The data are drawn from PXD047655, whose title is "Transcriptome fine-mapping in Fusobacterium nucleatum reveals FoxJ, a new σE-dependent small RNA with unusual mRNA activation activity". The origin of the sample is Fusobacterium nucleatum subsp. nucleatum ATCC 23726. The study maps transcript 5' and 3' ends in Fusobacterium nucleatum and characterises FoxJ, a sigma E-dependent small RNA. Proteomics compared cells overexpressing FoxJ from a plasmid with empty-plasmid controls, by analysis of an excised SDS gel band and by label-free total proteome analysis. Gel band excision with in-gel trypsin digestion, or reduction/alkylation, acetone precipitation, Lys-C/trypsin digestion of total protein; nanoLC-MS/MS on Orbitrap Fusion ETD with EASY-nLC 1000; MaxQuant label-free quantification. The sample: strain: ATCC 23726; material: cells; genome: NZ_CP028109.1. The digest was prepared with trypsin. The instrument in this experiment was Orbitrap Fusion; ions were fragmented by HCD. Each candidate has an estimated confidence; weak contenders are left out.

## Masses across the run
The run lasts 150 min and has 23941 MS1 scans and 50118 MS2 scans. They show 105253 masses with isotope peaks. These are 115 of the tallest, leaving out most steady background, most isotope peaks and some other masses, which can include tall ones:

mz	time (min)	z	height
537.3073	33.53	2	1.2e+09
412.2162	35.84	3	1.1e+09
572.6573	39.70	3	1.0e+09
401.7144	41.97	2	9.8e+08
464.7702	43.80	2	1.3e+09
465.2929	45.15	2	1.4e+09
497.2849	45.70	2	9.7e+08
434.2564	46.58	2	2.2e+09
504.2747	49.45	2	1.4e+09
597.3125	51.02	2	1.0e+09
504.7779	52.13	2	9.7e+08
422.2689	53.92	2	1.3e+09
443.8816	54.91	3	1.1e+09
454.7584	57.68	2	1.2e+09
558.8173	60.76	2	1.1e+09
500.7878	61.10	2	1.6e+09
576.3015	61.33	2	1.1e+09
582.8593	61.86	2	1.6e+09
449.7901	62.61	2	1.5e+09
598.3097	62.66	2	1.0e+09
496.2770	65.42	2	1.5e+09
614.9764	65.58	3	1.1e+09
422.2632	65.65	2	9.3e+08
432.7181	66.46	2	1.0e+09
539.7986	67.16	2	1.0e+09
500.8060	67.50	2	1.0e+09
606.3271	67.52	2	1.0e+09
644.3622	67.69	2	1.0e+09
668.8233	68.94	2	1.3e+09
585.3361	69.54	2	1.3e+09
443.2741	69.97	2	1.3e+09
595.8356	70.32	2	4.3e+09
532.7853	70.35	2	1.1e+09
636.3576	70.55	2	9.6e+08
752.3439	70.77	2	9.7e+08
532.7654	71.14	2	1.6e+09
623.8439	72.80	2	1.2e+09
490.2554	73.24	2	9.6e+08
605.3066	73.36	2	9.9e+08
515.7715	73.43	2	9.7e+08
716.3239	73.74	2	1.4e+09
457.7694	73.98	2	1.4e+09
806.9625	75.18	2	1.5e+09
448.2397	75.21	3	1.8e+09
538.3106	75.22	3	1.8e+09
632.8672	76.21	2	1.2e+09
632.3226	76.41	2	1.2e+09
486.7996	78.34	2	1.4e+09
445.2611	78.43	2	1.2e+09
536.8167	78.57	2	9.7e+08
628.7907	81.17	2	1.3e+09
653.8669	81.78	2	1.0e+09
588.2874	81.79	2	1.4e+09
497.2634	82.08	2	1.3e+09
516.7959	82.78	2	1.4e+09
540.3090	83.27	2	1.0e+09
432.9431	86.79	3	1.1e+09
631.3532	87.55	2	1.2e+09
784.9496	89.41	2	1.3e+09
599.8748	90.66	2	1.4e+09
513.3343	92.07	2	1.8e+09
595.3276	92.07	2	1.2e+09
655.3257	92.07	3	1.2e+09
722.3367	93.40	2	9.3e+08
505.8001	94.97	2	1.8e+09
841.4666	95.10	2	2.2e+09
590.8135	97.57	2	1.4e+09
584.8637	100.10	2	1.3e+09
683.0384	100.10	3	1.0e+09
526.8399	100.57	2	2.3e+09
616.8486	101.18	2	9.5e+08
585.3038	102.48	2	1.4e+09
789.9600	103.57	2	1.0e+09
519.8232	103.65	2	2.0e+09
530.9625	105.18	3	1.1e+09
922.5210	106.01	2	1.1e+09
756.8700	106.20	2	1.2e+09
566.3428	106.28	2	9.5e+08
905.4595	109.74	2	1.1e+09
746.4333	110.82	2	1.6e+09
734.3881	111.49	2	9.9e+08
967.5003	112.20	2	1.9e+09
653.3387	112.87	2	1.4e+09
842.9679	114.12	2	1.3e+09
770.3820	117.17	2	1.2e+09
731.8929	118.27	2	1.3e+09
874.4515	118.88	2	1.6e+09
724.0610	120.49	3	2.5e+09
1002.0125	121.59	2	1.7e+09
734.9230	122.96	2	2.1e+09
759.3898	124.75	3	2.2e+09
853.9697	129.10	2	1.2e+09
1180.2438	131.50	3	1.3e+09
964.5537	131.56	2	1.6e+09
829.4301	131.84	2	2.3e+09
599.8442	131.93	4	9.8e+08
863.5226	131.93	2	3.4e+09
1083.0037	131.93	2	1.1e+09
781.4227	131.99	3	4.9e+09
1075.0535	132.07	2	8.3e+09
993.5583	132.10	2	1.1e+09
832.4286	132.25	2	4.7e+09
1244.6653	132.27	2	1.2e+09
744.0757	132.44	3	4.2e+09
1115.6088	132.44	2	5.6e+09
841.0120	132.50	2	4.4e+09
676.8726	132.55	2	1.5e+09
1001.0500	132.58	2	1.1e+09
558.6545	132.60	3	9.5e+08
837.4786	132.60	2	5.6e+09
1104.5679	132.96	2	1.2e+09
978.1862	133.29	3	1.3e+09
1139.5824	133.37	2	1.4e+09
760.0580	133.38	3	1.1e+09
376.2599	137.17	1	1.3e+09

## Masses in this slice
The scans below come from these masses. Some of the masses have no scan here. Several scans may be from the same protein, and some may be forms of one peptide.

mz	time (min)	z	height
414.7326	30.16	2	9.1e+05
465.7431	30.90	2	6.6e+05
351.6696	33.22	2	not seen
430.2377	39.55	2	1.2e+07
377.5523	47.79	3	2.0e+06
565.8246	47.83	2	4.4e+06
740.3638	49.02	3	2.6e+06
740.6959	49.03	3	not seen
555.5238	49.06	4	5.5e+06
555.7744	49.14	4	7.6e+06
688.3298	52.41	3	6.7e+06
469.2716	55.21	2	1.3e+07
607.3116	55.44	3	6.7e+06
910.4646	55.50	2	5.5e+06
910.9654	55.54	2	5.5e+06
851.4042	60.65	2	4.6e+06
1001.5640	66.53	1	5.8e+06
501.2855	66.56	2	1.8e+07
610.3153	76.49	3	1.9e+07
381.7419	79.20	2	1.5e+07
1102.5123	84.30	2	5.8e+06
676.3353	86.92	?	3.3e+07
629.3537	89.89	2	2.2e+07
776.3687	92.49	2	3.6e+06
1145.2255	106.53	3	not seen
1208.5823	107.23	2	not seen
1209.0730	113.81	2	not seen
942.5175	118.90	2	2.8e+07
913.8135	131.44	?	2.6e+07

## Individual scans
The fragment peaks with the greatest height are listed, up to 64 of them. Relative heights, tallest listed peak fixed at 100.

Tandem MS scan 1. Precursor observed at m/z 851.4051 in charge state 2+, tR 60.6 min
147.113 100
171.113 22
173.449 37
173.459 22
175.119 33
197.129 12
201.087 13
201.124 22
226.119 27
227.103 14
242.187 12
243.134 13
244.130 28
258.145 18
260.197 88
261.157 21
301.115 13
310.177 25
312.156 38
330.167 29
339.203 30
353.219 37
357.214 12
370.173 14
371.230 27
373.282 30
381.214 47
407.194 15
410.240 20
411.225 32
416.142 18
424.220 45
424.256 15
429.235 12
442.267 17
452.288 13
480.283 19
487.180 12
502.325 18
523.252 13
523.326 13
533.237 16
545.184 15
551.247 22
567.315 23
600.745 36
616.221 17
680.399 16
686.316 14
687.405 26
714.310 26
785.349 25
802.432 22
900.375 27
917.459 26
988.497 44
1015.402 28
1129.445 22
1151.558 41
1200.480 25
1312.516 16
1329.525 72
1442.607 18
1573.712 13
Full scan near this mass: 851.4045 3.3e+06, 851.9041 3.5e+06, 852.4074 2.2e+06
Assignments:
y1+ 147.113
int. AE 201.087
b2-H2O+ 226.119
b2-NH3+ 227.103
y2-H2O+ 242.187
int. EI 243.134
b2+ 244.130
y2+ 260.197
int. DNA 301.115
b4-H2O+ 370.173
y3+ 373.282
int. ADDN 416.142
y4+ 502.325
a5+ 523.252
b5-H2O+ 533.237
b5+ 551.247
b11++ 600.745
a6+ 686.316
y6+ 687.405
b6+ 714.310
b7+ 785.349
y7+ 802.432
b8+ 900.375
y8+ 917.459
y9+ 988.497
b9+ 1015.402
b10+ 1129.445
y10+ 1151.558
b11+ 1200.480
b12+ 1329.525
b13+ 1442.607
y14+ 1573.712
Leading candidate: KDGSYYADDNAEILK
Posterior probability: 99%
Protein: Alpha-2-macroglobulin family protein (HMPREF0397_0223, D5RAI8)

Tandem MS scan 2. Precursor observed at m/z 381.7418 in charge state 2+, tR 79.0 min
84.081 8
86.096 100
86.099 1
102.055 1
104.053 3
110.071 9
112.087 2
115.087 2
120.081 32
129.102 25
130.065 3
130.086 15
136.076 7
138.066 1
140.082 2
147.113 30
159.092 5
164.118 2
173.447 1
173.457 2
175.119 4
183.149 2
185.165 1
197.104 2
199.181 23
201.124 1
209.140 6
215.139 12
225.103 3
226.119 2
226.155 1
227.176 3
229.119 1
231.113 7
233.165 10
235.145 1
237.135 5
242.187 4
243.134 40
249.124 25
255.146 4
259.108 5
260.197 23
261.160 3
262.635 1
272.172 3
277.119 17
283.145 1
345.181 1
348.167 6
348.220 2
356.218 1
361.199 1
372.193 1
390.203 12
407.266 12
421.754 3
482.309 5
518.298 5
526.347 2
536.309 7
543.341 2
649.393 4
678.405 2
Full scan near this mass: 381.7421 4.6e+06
Assignments: -
Leading candidate: unassigned

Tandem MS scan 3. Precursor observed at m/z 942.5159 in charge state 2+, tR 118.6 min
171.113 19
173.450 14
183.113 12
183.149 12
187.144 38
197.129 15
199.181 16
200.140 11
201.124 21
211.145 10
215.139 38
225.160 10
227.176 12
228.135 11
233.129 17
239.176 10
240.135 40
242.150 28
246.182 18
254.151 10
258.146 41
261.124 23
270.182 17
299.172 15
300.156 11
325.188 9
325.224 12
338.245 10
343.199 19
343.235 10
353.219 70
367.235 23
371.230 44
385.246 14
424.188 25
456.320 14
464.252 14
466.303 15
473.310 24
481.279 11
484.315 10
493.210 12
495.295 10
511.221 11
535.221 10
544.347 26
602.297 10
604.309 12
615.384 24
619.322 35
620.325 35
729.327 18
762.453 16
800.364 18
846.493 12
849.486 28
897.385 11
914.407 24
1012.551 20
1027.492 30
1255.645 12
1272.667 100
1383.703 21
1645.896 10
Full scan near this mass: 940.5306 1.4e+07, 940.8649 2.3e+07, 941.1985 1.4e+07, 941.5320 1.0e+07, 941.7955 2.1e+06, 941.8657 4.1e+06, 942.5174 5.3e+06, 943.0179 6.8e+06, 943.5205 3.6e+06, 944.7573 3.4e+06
Assignments:
b2+ 171.113
int. GVT-H2O 240.135
y2+ 246.182
int. GVT 258.146
b3+ 270.182
int. ANI 299.172
int. TLQ-H2O 325.188
int. TLQ 343.199
a4+ 343.235
b4-H2O+ 353.219
b4+ 371.230
int. PYY 424.188
a5+ 456.320
b5-H2O+ 466.303
y4+ 473.310
b5+ 484.315
int. PYYS 511.221
y5+ 544.347
y6+ 615.384
int. PYYSFA 729.327
y7+ 762.453
y8+ 849.486
y9+ 1012.551
y11-NH3+ 1255.645
y11+ 1272.667
y12-NH3+ 1383.703
Leading candidate: IGVTLQPYYSFAANIVK
Posterior probability: 99%
Protein: ABC transporter, substrate-binding protein (HMPREF0397_1686, D5REQ1)

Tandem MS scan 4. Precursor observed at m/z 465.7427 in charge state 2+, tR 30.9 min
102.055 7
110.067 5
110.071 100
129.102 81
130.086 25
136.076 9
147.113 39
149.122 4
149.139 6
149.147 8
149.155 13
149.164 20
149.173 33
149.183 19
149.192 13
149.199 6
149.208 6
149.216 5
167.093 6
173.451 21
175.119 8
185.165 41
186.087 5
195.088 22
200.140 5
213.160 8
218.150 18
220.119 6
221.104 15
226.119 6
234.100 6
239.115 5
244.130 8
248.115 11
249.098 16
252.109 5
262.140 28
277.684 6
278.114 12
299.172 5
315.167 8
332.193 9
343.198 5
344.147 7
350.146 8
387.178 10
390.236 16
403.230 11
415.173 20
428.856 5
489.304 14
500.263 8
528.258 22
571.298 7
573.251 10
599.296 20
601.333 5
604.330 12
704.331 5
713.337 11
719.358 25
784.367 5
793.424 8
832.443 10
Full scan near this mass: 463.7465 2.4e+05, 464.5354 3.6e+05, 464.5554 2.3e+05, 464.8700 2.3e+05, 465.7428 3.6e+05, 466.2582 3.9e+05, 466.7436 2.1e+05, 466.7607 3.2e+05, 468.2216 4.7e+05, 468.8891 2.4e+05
Assignments:
imm. H 110.071
y1-H2O+ 129.102
y1-NH3+ 130.086
imm. Y 136.076
y1+ 147.113
a2+ 167.093
b2+ 195.088
y2-H2O+ 200.140
y2+ 218.150
b3-H2O+ 234.100
b3+ 252.109
int. GGY 278.114
int. LAN 299.172
y3-NH3+ 315.167
y3+ 332.193
a4+ 387.178
y4+ 403.230
b4+ 415.173
a5+ 500.263
b5+ 528.258
a6+ 571.298
b6+ 599.296
b7+ 713.337
b8+ 784.367
y8+ 793.424
Leading candidate: HGGYLANAK
Posterior probability: 99%
Protein: Aldehyde dehydrogenase domain-containing protein (HMPREF0397_1043, D5RCV8)
Likely also present: VLDDVKDK [z=2] - b2+ 213.160, y2+ 262.140, y3+ 390.236, y4+ 489.304, y5+ 604.330, y6+ 719.358, y7+ 832.443

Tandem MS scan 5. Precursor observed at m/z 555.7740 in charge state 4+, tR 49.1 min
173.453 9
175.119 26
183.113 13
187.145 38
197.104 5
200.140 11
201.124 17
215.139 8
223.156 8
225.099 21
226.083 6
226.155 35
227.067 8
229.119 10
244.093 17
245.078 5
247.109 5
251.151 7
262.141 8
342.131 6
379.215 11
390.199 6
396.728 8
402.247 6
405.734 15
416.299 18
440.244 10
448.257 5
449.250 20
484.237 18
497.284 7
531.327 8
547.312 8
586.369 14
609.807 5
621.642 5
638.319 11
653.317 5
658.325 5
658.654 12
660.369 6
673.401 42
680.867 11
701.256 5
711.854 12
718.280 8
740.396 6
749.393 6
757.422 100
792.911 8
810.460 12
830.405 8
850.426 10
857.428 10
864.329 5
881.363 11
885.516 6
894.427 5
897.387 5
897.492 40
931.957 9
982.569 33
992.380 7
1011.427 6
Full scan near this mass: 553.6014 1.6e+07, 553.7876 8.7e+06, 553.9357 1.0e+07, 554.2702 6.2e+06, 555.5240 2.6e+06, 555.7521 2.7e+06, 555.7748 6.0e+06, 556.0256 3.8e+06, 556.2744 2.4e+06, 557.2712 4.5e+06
Assignments:
y1+ 175.119
y3-NH3++ 200.140
a2+ 201.124
b2+ 229.119
int. PED 342.131
y6++ 379.215
y3+ 416.299
y4+ 531.327
y15+++ 621.642
y5+ 660.369
y11++ 680.867
y6-NH3+ 740.396
y12++ 749.393
y6+ 757.422
y13++ 792.911
y14++ 850.426
y7+ 885.516
y15++ 931.957
y8+ 982.569
Leading candidate: LDQYDSHSYQPKPEDIKR at M+1
Posterior probability: 98%
Protein: ABC transporter, substrate-binding protein (HMPREF0397_1686, D5REQ1)

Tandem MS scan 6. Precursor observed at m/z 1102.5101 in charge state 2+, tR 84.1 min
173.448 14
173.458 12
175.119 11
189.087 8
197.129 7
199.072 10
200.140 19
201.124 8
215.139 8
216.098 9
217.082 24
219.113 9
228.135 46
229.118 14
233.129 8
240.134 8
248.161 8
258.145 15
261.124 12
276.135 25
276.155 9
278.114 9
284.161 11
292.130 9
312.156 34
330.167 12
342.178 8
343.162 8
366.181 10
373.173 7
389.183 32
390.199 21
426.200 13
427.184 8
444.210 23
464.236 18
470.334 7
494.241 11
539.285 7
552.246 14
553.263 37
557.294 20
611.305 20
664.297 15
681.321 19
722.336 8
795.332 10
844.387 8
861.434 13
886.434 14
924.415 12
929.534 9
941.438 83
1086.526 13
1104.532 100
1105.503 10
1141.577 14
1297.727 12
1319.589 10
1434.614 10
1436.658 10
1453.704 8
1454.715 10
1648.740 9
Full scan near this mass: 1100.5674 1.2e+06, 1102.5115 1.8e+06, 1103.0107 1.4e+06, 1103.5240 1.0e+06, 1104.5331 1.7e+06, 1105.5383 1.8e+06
Assignments:
a2+ 189.087
b2-H2O+ 199.072
b2+ 217.082
y2-H2O+ 258.145
y2+ 276.155
b3-H2O+ 312.156
b3+ 330.167
int. NLN 342.178
y3-NH3+ 373.173
int. PYQ 389.183
y3+ 390.199
b4-H2O+ 426.200
b4-NH3+ 427.184
b4+ 444.210
b5-H2O+ 539.285
int. YPYQ 552.246
y4+ 553.263
b5+ 557.294
y5-NH3+ 664.297
y5+ 681.321
int. PYQYNE 795.332
y6+ 844.387
y7-NH3+ 924.415
y7+ 941.438
y10+ 1319.589
y11+ 1434.614
Leading candidate: DTINLNVDTNYPYQYNEK
Posterior probability: 99%
Protein: Alpha-2-macroglobulin family protein (HMPREF0397_0223, D5RAI8)

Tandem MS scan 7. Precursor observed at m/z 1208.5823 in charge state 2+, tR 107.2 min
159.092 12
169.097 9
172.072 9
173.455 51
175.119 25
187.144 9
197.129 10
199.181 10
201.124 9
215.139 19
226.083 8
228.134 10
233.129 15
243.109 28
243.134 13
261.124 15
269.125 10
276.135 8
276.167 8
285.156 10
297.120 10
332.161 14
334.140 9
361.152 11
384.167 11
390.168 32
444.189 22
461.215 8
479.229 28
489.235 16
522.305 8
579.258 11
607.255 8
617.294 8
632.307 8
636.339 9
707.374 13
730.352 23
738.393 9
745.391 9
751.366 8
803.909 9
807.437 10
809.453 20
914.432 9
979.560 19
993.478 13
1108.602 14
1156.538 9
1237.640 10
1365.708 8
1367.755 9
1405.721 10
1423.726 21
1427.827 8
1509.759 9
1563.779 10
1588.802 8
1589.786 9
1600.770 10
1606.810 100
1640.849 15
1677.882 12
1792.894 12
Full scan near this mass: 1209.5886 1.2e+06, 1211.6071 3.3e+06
Assignments:
imm. W 159.092
b2+ 172.072
y1+ 175.119
b3-NH3+ 226.083
b3+ 243.109
int. GAF 276.135
b5-NH3+ 444.189
b5+ 461.215
y4+ 522.305
b6-NH3+ 607.255
y15++ 803.909
y7+ 809.453
y9+ 979.560
y10+ 1108.602
y11+ 1237.640
y12+ 1365.708
y14+ 1509.759
y15-H2O+ 1588.802
y15-NH3+ 1589.786
y15+ 1606.810
y16+ 1792.894
Leading candidate: NGAFAYWPGSQEEGISTVYAIR
Posterior probability: 99%
Protein: Alpha-2-macroglobulin family protein (HMPREF0397_0223, D5RAI8)

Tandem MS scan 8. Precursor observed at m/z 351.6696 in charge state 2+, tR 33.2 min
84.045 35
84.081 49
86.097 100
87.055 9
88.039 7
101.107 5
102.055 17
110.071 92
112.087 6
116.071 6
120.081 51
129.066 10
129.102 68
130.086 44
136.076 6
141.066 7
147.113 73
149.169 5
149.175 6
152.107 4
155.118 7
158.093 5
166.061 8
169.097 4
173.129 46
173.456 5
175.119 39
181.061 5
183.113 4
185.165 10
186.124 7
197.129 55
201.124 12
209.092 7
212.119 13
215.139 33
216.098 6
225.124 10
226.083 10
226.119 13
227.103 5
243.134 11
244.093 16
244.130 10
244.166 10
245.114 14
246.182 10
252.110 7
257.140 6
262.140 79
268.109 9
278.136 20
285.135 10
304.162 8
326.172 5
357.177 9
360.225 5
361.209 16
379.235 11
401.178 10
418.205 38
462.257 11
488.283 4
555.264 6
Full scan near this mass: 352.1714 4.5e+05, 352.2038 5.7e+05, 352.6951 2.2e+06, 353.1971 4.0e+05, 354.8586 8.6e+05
Assignments: -
Leading candidate: unknown

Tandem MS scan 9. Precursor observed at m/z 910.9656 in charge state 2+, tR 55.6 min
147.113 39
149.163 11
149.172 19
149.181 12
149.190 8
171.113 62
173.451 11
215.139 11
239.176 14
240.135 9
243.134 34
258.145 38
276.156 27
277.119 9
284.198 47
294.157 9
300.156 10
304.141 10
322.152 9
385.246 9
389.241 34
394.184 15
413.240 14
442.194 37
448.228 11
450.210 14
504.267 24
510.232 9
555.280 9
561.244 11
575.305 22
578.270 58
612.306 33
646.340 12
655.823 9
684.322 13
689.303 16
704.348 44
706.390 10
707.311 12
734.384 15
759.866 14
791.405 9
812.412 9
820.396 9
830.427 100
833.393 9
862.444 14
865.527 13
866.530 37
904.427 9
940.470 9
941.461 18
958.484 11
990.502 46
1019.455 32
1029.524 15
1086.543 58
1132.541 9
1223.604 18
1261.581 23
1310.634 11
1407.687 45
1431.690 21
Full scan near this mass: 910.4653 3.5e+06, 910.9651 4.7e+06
Assignments:
y1+ 147.113
b2+ 171.113
int. IE-CO 215.139
int. IE 243.134
y2-H2O+ 258.145
y2+ 276.156
b3+ 284.198
int. ADL 300.156
int. PSH-H2O 304.141
int. PSH 322.152
a4+ 385.246
y3+ 389.241
int. HGAQ 394.184
b4+ 413.240
int. PSAAD 442.194
int. PSHGA 450.210
y4+ 504.267
int. PSAADL 555.280
y5+ 575.305
int. PSHGAQ 578.270
y12++ 612.306
y6+ 646.340
y13++ 655.823
y14++ 704.348
a7+ 706.390
b7+ 734.384
y15-H2O++ 759.866
b8+ 791.405
y8-H2O+ 812.412
y8+ 830.427
b9+ 862.444
y9-H2O+ 940.470
y9-NH3+ 941.461
y9+ 958.484
b10+ 990.502
y10+ 1029.524
y11+ 1086.543
y12+ 1223.604
y13+ 1310.634
y14+ 1407.687
b15+ 1431.690
Leading candidate: AVIEPSHGAQPSAADLEK at M+1
Posterior probability: 99%
Protein: ABC transporter, substrate-binding protein (HMPREF0397_1686, D5REQ1)

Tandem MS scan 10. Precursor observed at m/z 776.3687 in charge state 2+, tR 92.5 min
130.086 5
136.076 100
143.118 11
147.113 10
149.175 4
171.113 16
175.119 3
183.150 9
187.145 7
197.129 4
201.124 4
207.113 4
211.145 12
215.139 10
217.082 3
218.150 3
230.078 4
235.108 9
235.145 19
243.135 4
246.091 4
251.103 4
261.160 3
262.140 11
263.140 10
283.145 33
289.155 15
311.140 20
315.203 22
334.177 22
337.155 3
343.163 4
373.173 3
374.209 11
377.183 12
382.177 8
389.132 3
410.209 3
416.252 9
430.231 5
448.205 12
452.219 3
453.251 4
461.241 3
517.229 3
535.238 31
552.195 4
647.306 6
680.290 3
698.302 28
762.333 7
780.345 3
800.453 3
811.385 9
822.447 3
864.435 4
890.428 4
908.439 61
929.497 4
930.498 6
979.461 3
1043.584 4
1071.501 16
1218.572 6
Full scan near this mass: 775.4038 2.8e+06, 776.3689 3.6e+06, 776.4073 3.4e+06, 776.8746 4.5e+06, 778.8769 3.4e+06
Assignments:
y1-NH3+ 130.086
imm. Y 136.076
a2+ 143.118
y1+ 147.113
b2+ 171.113
int. PL-CO 183.150
int. AY-CO 207.113
int. PL 211.145
int. AY 235.108
int. YS 251.103
y2+ 262.140
int. YF-CO 283.145
int. YF 311.140
b3+ 334.177
y3-H2O+ 373.173
int. YPL 374.209
int. AYF 382.177
int. SGED 389.132
y4+ 448.205
int. PLYS 461.241
y5-H2O+ 517.229
y5+ 535.238
int. PLYSGE 647.306
y6-H2O+ 680.290
y6+ 698.302
y7+ 811.385
y8-H2O+ 890.428
y8+ 908.439
y9+ 1071.501
y10+ 1218.572
Leading candidate: VAYFYPLYSGEDK
Posterior probability: 90%
Protein: Alpha-2-macroglobulin family protein (HMPREF0397_0223, D5RAI8)

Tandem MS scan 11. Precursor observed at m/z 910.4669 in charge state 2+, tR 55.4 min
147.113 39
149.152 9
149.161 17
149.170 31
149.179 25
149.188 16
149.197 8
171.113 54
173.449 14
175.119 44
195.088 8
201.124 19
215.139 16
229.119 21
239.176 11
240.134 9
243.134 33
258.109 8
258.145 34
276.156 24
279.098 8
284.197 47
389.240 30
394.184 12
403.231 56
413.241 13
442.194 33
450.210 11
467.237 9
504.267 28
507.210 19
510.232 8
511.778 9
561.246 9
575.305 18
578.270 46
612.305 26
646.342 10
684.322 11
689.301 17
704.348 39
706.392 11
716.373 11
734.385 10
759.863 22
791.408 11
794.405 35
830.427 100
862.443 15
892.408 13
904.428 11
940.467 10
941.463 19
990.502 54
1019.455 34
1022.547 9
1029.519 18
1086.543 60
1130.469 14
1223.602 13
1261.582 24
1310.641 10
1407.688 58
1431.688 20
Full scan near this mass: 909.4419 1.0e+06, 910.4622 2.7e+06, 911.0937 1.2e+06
Assignments:
y1+ 147.113
b2+ 171.113
int. HG 195.088
int. DL-CO 201.124
int. IE-CO 215.139
int. DL 229.119
int. IE 243.134
int. AAD 258.109
y2-H2O+ 258.145
y2+ 276.156
b3+ 284.197
y3+ 389.240
int. HGAQ 394.184
b4+ 413.241
int. PSAAD 442.194
int. PSHGA 450.210
y4+ 504.267
y5+ 575.305
int. PSHGAQ 578.270
y12++ 612.305
y6+ 646.342
y14++ 704.348
a7+ 706.392
b7-H2O+ 716.373
b7+ 734.385
y15-H2O++ 759.863
b8+ 791.408
y8+ 830.427
b9+ 862.443
y9-H2O+ 940.467
y9-NH3+ 941.463
b10+ 990.502
y10+ 1029.519
y11+ 1086.543
y12+ 1223.602
y13+ 1310.641
y14+ 1407.688
b15+ 1431.688
Leading candidate: AVIEPSHGAQPSAADLEK
Posterior probability: 99%
Protein: ABC transporter, substrate-binding protein (HMPREF0397_1686, D5REQ1)

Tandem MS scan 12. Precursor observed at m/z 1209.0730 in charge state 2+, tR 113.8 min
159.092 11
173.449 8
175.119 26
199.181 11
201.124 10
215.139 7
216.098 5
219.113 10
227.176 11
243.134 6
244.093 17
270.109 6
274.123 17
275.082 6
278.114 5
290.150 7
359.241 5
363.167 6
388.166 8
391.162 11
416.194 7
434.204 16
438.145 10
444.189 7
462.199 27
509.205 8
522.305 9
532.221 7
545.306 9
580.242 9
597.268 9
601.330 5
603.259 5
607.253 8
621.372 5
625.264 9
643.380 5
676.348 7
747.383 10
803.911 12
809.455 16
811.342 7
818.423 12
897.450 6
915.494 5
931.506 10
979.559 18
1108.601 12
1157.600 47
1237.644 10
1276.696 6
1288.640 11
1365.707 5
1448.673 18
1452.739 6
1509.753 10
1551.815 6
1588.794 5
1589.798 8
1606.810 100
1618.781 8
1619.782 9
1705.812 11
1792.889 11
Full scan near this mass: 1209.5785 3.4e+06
Against scan 7, this peptide measures about 0.98 Da heavier. Shared peaks include scan 7's y9+, y10+, y11+, y12+, y14+, y15+, y15++ and y16+. Shifted by that mass: that scan's b3+ to 244.093, b5+ to 462.199.
Assignments:
imm. W 159.092
y1+ 175.119
int. IS 201.124
a3+ 216.098
int. AF 219.113
b3+ 244.093
int. AFA 290.150
y3+ 359.241
a4+ 363.167
b4+ 391.162
a5+ 434.204
b5-H2O+ 444.189
b5+ 462.199
y4+ 522.305
a6+ 597.268
b6-H2O+ 607.253
y5+ 621.372
b6+ 625.264
y15++ 803.911
y7+ 809.455
b7+ 811.342
y9+ 979.559
y10+ 1108.601
y11+ 1237.644
y12+ 1365.707
y13+ 1452.739
y14+ 1509.753
y15-H2O+ 1588.794
y15-H2O+ isotope 1589.798
y15+ 1606.810
y16+ 1792.889
Leading candidate: N(+0.98)GAFAYWPGSQEEGISTVYAIR
Posterior probability: 98%
Protein: Alpha-2-macroglobulin family protein (HMPREF0397_0223, D5RAI8)

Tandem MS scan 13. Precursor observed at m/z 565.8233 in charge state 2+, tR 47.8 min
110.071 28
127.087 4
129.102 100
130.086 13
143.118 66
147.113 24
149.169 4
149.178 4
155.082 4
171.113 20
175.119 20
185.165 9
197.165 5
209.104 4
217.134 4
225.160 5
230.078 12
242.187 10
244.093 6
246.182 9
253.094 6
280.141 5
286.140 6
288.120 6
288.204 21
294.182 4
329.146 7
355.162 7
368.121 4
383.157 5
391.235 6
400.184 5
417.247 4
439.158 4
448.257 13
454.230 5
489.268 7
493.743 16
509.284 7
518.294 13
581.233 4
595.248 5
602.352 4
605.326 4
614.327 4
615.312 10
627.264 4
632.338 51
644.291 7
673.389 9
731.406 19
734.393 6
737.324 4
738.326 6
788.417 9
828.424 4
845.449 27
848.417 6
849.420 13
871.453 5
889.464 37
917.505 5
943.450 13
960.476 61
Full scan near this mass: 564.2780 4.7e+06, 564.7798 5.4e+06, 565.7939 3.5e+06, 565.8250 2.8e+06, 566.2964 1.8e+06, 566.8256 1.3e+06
Assignments:
y1-H2O+ 129.102
y1-NH3+ 130.086
y1+ 147.113
b2-NH3+ 225.160
b2+ 242.187
y2+ 246.182
y4+ 489.268
y9++ 509.284
y5+ 602.352
y6+ 673.389
y7+ 788.417
y8-H2O+ 871.453
y8+ 889.464
Leading candidate: LKTDALNEVK
Posterior probability: 99%
Protein: ABC transporter, substrate-binding protein (HMPREF0397_1686, D5REQ1)

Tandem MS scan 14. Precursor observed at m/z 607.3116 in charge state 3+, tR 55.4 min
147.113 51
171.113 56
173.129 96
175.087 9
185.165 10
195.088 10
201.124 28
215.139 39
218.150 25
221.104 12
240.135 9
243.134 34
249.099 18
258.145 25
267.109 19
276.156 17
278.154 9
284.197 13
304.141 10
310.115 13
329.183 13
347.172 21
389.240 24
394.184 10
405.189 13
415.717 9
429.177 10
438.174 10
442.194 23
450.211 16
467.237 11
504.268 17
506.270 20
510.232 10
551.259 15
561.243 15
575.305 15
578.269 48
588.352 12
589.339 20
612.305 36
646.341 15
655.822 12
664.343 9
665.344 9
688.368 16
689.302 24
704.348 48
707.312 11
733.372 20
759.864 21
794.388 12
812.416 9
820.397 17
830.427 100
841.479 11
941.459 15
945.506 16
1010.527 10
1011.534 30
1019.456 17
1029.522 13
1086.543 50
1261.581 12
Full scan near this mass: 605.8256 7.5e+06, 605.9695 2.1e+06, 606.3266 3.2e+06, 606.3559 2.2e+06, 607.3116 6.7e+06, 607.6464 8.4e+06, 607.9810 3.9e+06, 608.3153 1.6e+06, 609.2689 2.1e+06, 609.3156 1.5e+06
The same neutral mass as scan 11, in a different charge state and at about the same time. Recurring here: scan 11's y4+, y5+, y6+, y8+, y10+, y11+, y12++ and y14++.
Assignments:
y1+ 147.113
b2+ 171.113
int. HG 195.088
int. IE-CO 215.139
int. IE 243.134
y2-H2O+ 258.145
y2+ 276.156
b3+ 284.197
y3+ 389.240
int. HGAQ 394.184
y8++ 415.717
int. PSAAD 442.194
int. PSHGA 450.211
y4+ 504.268
y5+ 575.305
int. PSHGAQ 578.269
y12++ 612.305
y6+ 646.341
y13++ 655.822
y14++ 704.348
y7+ 733.372
y15-H2O++ 759.864
y8-H2O+ 812.416
y8+ 830.427
y9-NH3+ 941.459
y10+ 1029.522
y11+ 1086.543
Leading candidate: AVIEPSHGAQPSAADLEK
Posterior probability: 99%
Protein: ABC transporter, substrate-binding protein (HMPREF0397_1686, D5REQ1)

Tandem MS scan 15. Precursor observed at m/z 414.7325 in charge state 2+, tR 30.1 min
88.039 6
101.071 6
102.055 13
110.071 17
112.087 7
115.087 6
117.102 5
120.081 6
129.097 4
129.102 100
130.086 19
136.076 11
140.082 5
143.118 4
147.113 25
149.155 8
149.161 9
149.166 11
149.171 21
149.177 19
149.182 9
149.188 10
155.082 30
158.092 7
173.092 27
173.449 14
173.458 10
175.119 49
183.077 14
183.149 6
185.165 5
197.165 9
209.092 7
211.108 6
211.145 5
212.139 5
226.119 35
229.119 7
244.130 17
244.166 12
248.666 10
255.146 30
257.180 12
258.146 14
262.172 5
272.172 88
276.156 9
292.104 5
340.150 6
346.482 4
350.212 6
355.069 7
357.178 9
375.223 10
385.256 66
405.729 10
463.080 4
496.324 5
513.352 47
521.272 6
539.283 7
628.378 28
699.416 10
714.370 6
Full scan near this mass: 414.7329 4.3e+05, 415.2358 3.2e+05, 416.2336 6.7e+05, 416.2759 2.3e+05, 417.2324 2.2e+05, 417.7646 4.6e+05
Assignments:
imm. D 88.039
a1+ 102.055
imm. R-NH3 112.087
y1-NH3+ 158.092
a2+ 173.092
y1+ 175.119
b2-H2O+ 183.077
int. LP-CO 183.149
int. LP 211.145
int. DK 244.130
y4-NH3++ 248.666
y2-NH3+ 255.146
y4++ 257.180
y2+ 272.172
y6++ 350.212
y3+ 385.256
parent-H2O++ 405.729
y4-NH3+ 496.324
y4+ 513.352
b5-H2O+ 539.283
y5+ 628.378
y6+ 699.416
Leading candidate: EADKLPR
Posterior probability: 99%
Protein: Alpha-2-macroglobulin family protein (HMPREF0397_0223, D5RAI8)

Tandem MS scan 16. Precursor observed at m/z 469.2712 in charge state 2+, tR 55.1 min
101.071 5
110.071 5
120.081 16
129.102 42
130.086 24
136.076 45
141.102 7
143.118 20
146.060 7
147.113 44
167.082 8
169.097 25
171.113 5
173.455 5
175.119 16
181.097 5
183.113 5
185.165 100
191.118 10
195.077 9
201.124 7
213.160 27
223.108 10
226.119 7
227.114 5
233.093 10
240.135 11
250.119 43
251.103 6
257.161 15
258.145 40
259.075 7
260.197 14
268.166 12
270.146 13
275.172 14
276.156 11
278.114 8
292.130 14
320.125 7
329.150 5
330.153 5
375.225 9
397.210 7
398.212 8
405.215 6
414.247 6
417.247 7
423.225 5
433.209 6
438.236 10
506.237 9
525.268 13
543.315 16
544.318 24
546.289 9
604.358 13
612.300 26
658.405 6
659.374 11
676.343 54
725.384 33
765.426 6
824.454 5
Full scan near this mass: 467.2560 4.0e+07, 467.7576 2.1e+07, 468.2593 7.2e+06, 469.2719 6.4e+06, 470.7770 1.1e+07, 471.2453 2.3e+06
Assignments:
imm. Q 101.071
y1-H2O+ 129.102
y1-NH3+ 130.086
imm. Y 136.076
y1+ 147.113
a2+ 185.165
b2+ 213.160
y2-H2O+ 257.161
y2-NH3+ 258.145
y2+ 275.172
y3+ 438.236
y4+ 525.268
y5+ 612.300
y6+ 725.384
y7+ 824.454
Leading candidate: LVLSSYQK
Posterior probability: 99%
Protein: Alpha-2-macroglobulin family protein (HMPREF0397_0223, D5RAI8)

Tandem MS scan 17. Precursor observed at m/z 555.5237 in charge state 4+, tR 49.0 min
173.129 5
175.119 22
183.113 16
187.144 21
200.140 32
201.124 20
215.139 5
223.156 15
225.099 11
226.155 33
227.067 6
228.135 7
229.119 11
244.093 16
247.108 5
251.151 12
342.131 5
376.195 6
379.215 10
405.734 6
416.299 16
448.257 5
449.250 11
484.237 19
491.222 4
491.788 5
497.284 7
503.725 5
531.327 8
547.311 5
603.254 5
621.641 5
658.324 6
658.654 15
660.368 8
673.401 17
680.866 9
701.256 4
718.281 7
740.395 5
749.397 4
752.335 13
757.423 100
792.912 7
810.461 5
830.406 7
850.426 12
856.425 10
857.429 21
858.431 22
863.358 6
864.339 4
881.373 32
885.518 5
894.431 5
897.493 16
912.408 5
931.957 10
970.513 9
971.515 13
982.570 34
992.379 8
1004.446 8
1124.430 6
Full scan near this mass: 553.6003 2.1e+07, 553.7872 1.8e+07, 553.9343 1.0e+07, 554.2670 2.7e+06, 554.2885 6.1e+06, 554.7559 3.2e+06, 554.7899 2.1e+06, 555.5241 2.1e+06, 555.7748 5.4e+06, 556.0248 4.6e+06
Assignments:
y1+ 175.119
y3-NH3++ 200.140
a2+ 201.124
int. SH 225.099
int. PK 226.155
b2+ 229.119
int. DQ 244.093
int. PED 342.131
y6++ 379.215
y3+ 416.299
y8++ 491.788
y4+ 531.327
y15+++ 621.641
y5+ 660.368
y11++ 680.866
y6-NH3+ 740.395
y12++ 749.397
y6+ 757.423
y13++ 792.912
y14++ 850.426
y7+ 885.518
y15++ 931.957
y8+ 982.570
Leading candidate: LDQYDSHSYQPKPEDIKR
Posterior probability: 99%
Protein: ABC transporter, substrate-binding protein (HMPREF0397_1686, D5REQ1)

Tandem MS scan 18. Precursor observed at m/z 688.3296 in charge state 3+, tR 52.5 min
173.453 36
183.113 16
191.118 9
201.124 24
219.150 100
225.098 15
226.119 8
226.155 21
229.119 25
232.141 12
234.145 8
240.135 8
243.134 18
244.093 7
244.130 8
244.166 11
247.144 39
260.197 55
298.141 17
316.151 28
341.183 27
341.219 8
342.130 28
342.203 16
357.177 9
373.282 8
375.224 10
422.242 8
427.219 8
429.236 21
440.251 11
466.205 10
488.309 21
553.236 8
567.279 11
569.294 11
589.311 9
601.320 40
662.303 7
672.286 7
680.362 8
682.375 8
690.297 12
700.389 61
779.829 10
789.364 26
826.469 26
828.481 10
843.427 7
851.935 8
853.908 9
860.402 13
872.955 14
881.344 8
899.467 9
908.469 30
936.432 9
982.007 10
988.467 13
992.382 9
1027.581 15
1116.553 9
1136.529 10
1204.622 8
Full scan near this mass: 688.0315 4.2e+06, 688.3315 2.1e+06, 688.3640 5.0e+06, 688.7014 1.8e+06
Relative to scan 17, this peptide measures about 156.10 Da lighter. The peaks in common include scan 17's b2+. Moved by the same mass, divided by the ion's charge: scan 17's y3+ to 260.197 (y2+ here), y4+ to 375.224 (y3+ here), y6+ to 601.320 (y5+ here), y8+ to 826.469 (y7+ here), y15++ to 853.908 (y14++ here).
Assignments:
a2+ 201.124
b2+ 229.119
y2+ 260.197
b3+ 357.177
y3+ 375.224
y5+ 601.320
y7+ 826.469
y14++ 853.908
y10+ 1204.622
Leading candidate: LDQYDSHSYQPKPEDIK
Posterior probability: 90%
Protein: ABC transporter, substrate-binding protein (HMPREF0397_1686, D5REQ1)

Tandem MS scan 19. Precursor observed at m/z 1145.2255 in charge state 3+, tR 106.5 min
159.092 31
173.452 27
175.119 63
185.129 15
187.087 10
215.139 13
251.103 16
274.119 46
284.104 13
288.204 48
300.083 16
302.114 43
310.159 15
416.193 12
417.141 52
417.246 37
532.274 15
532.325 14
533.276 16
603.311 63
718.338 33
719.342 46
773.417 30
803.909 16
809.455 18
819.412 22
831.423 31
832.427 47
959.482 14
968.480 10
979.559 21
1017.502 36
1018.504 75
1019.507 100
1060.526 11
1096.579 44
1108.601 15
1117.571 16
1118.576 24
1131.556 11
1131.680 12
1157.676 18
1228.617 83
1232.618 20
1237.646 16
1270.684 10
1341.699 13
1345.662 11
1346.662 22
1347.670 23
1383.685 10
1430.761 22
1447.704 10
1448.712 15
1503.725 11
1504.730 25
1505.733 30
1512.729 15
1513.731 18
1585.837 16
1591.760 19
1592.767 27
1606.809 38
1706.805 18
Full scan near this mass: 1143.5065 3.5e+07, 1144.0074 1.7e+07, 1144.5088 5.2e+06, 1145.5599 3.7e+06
Assignments:
imm. W 159.092
y1+ 175.119
y2+ 288.204
y15++ 803.909
y7+ 809.455
y9+ 979.559
y10+ 1108.601
b9+ 1131.556
y11+ 1237.646
y15+ 1606.809
Leading candidate: LNNNYQLRN(+0.98)GAFAYWPGSQEEGISTVYAIR at M+1
Posterior probability: 40%
Competing matches: LN(+0.98)NNYQLRNGAFAYWPGSQEEGISTVYAIR at M+1 (15%); LNNN(+0.98)YQLRNGAFAYWPGSQEEGISTVYAIR at M+1 (15%); LNN(+0.98)NYQLRNGAFAYWPGSQEEGISTVYAIR at M+1 (10%); other (20%)
Protein: Alpha-2-macroglobulin family protein (HMPREF0397_0223, D5RAI8)

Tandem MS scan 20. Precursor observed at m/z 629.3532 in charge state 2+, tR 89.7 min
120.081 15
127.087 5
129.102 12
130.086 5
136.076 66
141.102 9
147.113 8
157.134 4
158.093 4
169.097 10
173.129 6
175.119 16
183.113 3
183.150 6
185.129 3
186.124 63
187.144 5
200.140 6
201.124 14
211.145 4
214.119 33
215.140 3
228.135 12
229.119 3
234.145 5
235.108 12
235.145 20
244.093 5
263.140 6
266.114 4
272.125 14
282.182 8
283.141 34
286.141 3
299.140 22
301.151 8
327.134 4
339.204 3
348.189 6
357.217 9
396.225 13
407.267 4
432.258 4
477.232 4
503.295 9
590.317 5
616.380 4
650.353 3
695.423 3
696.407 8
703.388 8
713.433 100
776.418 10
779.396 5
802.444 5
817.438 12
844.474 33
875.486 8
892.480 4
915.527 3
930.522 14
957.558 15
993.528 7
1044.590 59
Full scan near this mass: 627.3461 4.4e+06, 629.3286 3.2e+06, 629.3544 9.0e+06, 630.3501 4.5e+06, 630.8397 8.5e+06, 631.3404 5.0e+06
Assignments:
int. IA-CO 157.134
y1-NH3+ 158.093
int. SL-CO 173.129
y1+ 175.119
int. SL-H2O 183.113
int. PI-CO 183.150
int. IA 185.129
a2+ 186.124
int. SL 201.124
int. PI 211.145
b2+ 214.119
int. PIA 282.182
b3-H2O+ 283.141
b3+ 301.151
int. PIAG 339.204
y7++ 357.217
b4-H2O+ 396.225
y4+ 432.258
y5+ 503.295
y6+ 616.380
y7-H2O+ 695.423
y7-NH3+ 696.407
y7+ 713.433
y8+ 844.474
y9+ 957.558
y10+ 1044.590
Leading candidate: NVSLMPIAGSIR
Posterior probability: 99%
Protein: ABC transporter, substrate-binding protein (HMPREF0397_1686, D5REQ1)
Likely also present: VGDIVSVIENSK [z=2] - y1+ 147.113, y2+ 234.145, b3+ 272.125, y3+ 348.189, y4+ 477.232, y5+ 590.317, y7+ 776.418, y8+ 875.486

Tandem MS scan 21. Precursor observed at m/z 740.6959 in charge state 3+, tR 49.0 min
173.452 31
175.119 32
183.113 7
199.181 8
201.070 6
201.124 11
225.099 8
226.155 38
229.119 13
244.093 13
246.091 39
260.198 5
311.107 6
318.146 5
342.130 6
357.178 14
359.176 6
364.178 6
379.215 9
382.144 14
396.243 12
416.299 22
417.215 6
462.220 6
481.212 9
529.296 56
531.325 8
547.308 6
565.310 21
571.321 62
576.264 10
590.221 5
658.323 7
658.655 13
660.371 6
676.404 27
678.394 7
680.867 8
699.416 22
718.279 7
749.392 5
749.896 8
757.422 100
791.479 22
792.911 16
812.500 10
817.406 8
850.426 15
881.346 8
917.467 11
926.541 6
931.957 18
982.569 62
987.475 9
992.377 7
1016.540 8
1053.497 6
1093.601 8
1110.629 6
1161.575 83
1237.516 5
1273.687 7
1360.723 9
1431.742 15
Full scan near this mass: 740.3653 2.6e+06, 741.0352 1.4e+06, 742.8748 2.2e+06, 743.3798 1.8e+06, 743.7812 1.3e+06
Assignments:
y1+ 175.119
a2+ 201.124
b2+ 229.119
int. PED 342.130
b3+ 357.178
y6++ 379.215
y3+ 416.299
y4+ 531.325
y9-NH3++ 547.308
y5+ 660.371
y11++ 680.867
y12++ 749.392
y12++ isotope 749.896
y6+ 757.422
y13++ 792.911
y14++ 850.426
y15++ 931.957
y8+ 982.569
y16-NH3++ 987.475
y17++ 1053.497
y9-NH3+ 1093.601
y9+ 1110.629
b10+ 1237.516
y10+ 1273.687
y11+ 1360.723
Leading candidate: LDQYDSHSYQPKPEDIKR at M+1
Posterior probability: 99%
Protein: ABC transporter, substrate-binding protein (HMPREF0397_1686, D5REQ1)

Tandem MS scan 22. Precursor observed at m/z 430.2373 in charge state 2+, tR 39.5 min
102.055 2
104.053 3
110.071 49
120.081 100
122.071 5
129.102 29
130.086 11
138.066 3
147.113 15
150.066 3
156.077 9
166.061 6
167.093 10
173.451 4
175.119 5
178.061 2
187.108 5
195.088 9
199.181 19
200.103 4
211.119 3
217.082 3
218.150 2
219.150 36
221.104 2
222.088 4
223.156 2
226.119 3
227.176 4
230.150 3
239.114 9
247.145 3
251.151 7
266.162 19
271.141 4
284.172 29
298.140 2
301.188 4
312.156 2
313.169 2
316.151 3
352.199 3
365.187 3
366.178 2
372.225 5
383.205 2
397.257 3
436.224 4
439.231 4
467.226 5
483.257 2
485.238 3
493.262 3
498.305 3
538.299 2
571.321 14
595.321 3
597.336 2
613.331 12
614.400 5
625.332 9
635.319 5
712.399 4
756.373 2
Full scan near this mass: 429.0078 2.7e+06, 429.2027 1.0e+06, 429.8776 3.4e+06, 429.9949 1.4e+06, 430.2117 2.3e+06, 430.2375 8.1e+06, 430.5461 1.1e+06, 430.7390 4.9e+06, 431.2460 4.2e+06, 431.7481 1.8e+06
Assignments:
imm. H 110.071
imm. F 120.081
y1-H2O+ 129.102
y1-NH3+ 130.086
y1+ 147.113
int. DT 217.082
a2+ 219.150
int. IH-CO 223.156
b2+ 247.145
int. IH 251.151
y2-H2O+ 266.162
y2+ 284.172
int. VDT-H2O 298.140
int. VDT 316.151
int. TIH 352.199
y3+ 397.257
int. DTIH 467.226
y4+ 498.305
y5-H2O+ 595.321
y5+ 613.331
y6+ 712.399
Leading candidate: FVDTIHK
Posterior probability: 99%
Protein: ABC transporter, substrate-binding protein (HMPREF0397_1686, D5REQ1)

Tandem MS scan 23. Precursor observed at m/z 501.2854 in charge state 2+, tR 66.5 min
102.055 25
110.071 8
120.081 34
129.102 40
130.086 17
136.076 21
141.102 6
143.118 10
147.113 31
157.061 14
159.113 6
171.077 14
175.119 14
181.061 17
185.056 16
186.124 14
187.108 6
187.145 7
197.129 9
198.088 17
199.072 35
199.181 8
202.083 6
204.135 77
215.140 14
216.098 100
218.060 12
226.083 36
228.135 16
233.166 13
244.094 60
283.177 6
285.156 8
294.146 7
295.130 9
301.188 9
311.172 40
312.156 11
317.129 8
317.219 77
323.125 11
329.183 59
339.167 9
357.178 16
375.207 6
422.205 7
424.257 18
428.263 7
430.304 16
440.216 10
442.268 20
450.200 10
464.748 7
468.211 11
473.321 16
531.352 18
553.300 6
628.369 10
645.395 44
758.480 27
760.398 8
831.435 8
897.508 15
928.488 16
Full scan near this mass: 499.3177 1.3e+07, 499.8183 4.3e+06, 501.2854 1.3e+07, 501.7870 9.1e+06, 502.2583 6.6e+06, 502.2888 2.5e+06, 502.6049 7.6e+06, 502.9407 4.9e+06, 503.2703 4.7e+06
Assignments:
imm. E 102.055
y1-H2O+ 129.102
y1-NH3+ 130.086
y1+ 147.113
y2-H2O+ 186.124
y2-NH3+ 187.108
int. TI-CO 187.145
int. TI-H2O 197.129
y2+ 204.135
int. TI 215.140
a2+ 216.098
b2-H2O+ 226.083
int. IN 228.135
b2+ 244.094
y3+ 317.219
a3+ 329.183
b3-H2O+ 339.167
b3+ 357.178
y4+ 430.304
int. INTI 442.268
y5+ 531.352
y6-NH3+ 628.369
y6+ 645.395
y7+ 758.480
Leading candidate: NEINTIIGK
Posterior probability: 98%
Protein: Alpha-2-macroglobulin family protein (HMPREF0397_0223, D5RAI8)

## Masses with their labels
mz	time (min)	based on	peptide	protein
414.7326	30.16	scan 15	EADKLPR	Alpha-2-macroglobulin family protein (D5RAI8)
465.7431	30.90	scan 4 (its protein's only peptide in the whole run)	HGGYLANAK	Aldehyde dehydrogenase domain-containing protein (D5RCV8) (rests on one peptide)
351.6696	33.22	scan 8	no label	-
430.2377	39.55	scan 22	FVDTIHK	ABC transporter, substrate-binding protein (D5REQ1)
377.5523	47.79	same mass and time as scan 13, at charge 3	LKTDALNEVK	ABC transporter, substrate-binding protein (D5REQ1)
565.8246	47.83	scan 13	LKTDALNEVK	ABC transporter, substrate-binding protein (D5REQ1)
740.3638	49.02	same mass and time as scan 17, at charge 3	LDQYDSHSYQPKPEDIKR	ABC transporter, substrate-binding protein (D5REQ1)
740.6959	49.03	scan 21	LDQYDSHSYQPKPEDIKR at M+1	ABC transporter, substrate-binding protein (D5REQ1)
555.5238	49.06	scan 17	LDQYDSHSYQPKPEDIKR	ABC transporter, substrate-binding protein (D5REQ1)
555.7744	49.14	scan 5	LDQYDSHSYQPKPEDIKR at M+1	ABC transporter, substrate-binding protein (D5REQ1)
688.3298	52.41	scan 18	LDQYDSHSYQPKPEDIK	ABC transporter, substrate-binding protein (D5REQ1)
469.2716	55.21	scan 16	LVLSSYQK	Alpha-2-macroglobulin family protein (D5RAI8)
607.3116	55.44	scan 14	AVIEPSHGAQPSAADLEK	ABC transporter, substrate-binding protein (D5REQ1)
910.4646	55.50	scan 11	AVIEPSHGAQPSAADLEK	ABC transporter, substrate-binding protein (D5REQ1)
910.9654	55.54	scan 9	AVIEPSHGAQPSAADLEK at M+1	ABC transporter, substrate-binding protein (D5REQ1)
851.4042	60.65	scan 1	KDGSYYADDNAEILK	Alpha-2-macroglobulin family protein (D5RAI8)
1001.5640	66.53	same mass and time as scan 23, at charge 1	NEINTIIGK	Alpha-2-macroglobulin family protein (D5RAI8)
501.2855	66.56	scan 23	NEINTIIGK	Alpha-2-macroglobulin family protein (D5RAI8)
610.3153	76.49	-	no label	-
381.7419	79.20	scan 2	no label	-
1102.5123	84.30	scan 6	DTINLNVDTNYPYQYNEK	Alpha-2-macroglobulin family protein (D5RAI8)
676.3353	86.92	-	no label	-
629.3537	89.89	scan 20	NVSLMPIAGSIR	ABC transporter, substrate-binding protein (D5REQ1)
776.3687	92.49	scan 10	VAYFYPLYSGEDK	Alpha-2-macroglobulin family protein (D5RAI8)
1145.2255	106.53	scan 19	LNNNYQLRN(+0.98)GAFAYWPGSQEEGISTVYAIR at M+1 (uncertain)	Alpha-2-macroglobulin family protein (D5RAI8)
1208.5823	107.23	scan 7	NGAFAYWPGSQEEGISTVYAIR	Alpha-2-macroglobulin family protein (D5RAI8)
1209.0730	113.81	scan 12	N(+0.98)GAFAYWPGSQEEGISTVYAIR	Alpha-2-macroglobulin family protein (D5RAI8)
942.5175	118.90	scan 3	IGVTLQPYYSFAANIVK	ABC transporter, substrate-binding protein (D5REQ1)
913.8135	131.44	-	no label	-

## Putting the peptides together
- Scans 1, 6, 7, 10, 12, 15, 16, 19 and 23: 8 peptides of Alpha-2-macroglobulin family protein (HMPREF0397_0223, D5RAI8). These scans cover residues 1095-1112, 1141-1148, 1194-1232, 1320-1326, 1331-1345 and 1564-1576 of its 1618 residues.
- Scans 3, 5, 9, 11, 13, 14, 17, 18, 20, 21 and 22: 7 peptides of ABC transporter, substrate-binding protein (HMPREF0397_1686, D5REQ1). These scans cover residues 25-41, 52-69, 108-119, 171-180, 209-226 and 249-255 of its 302 residues.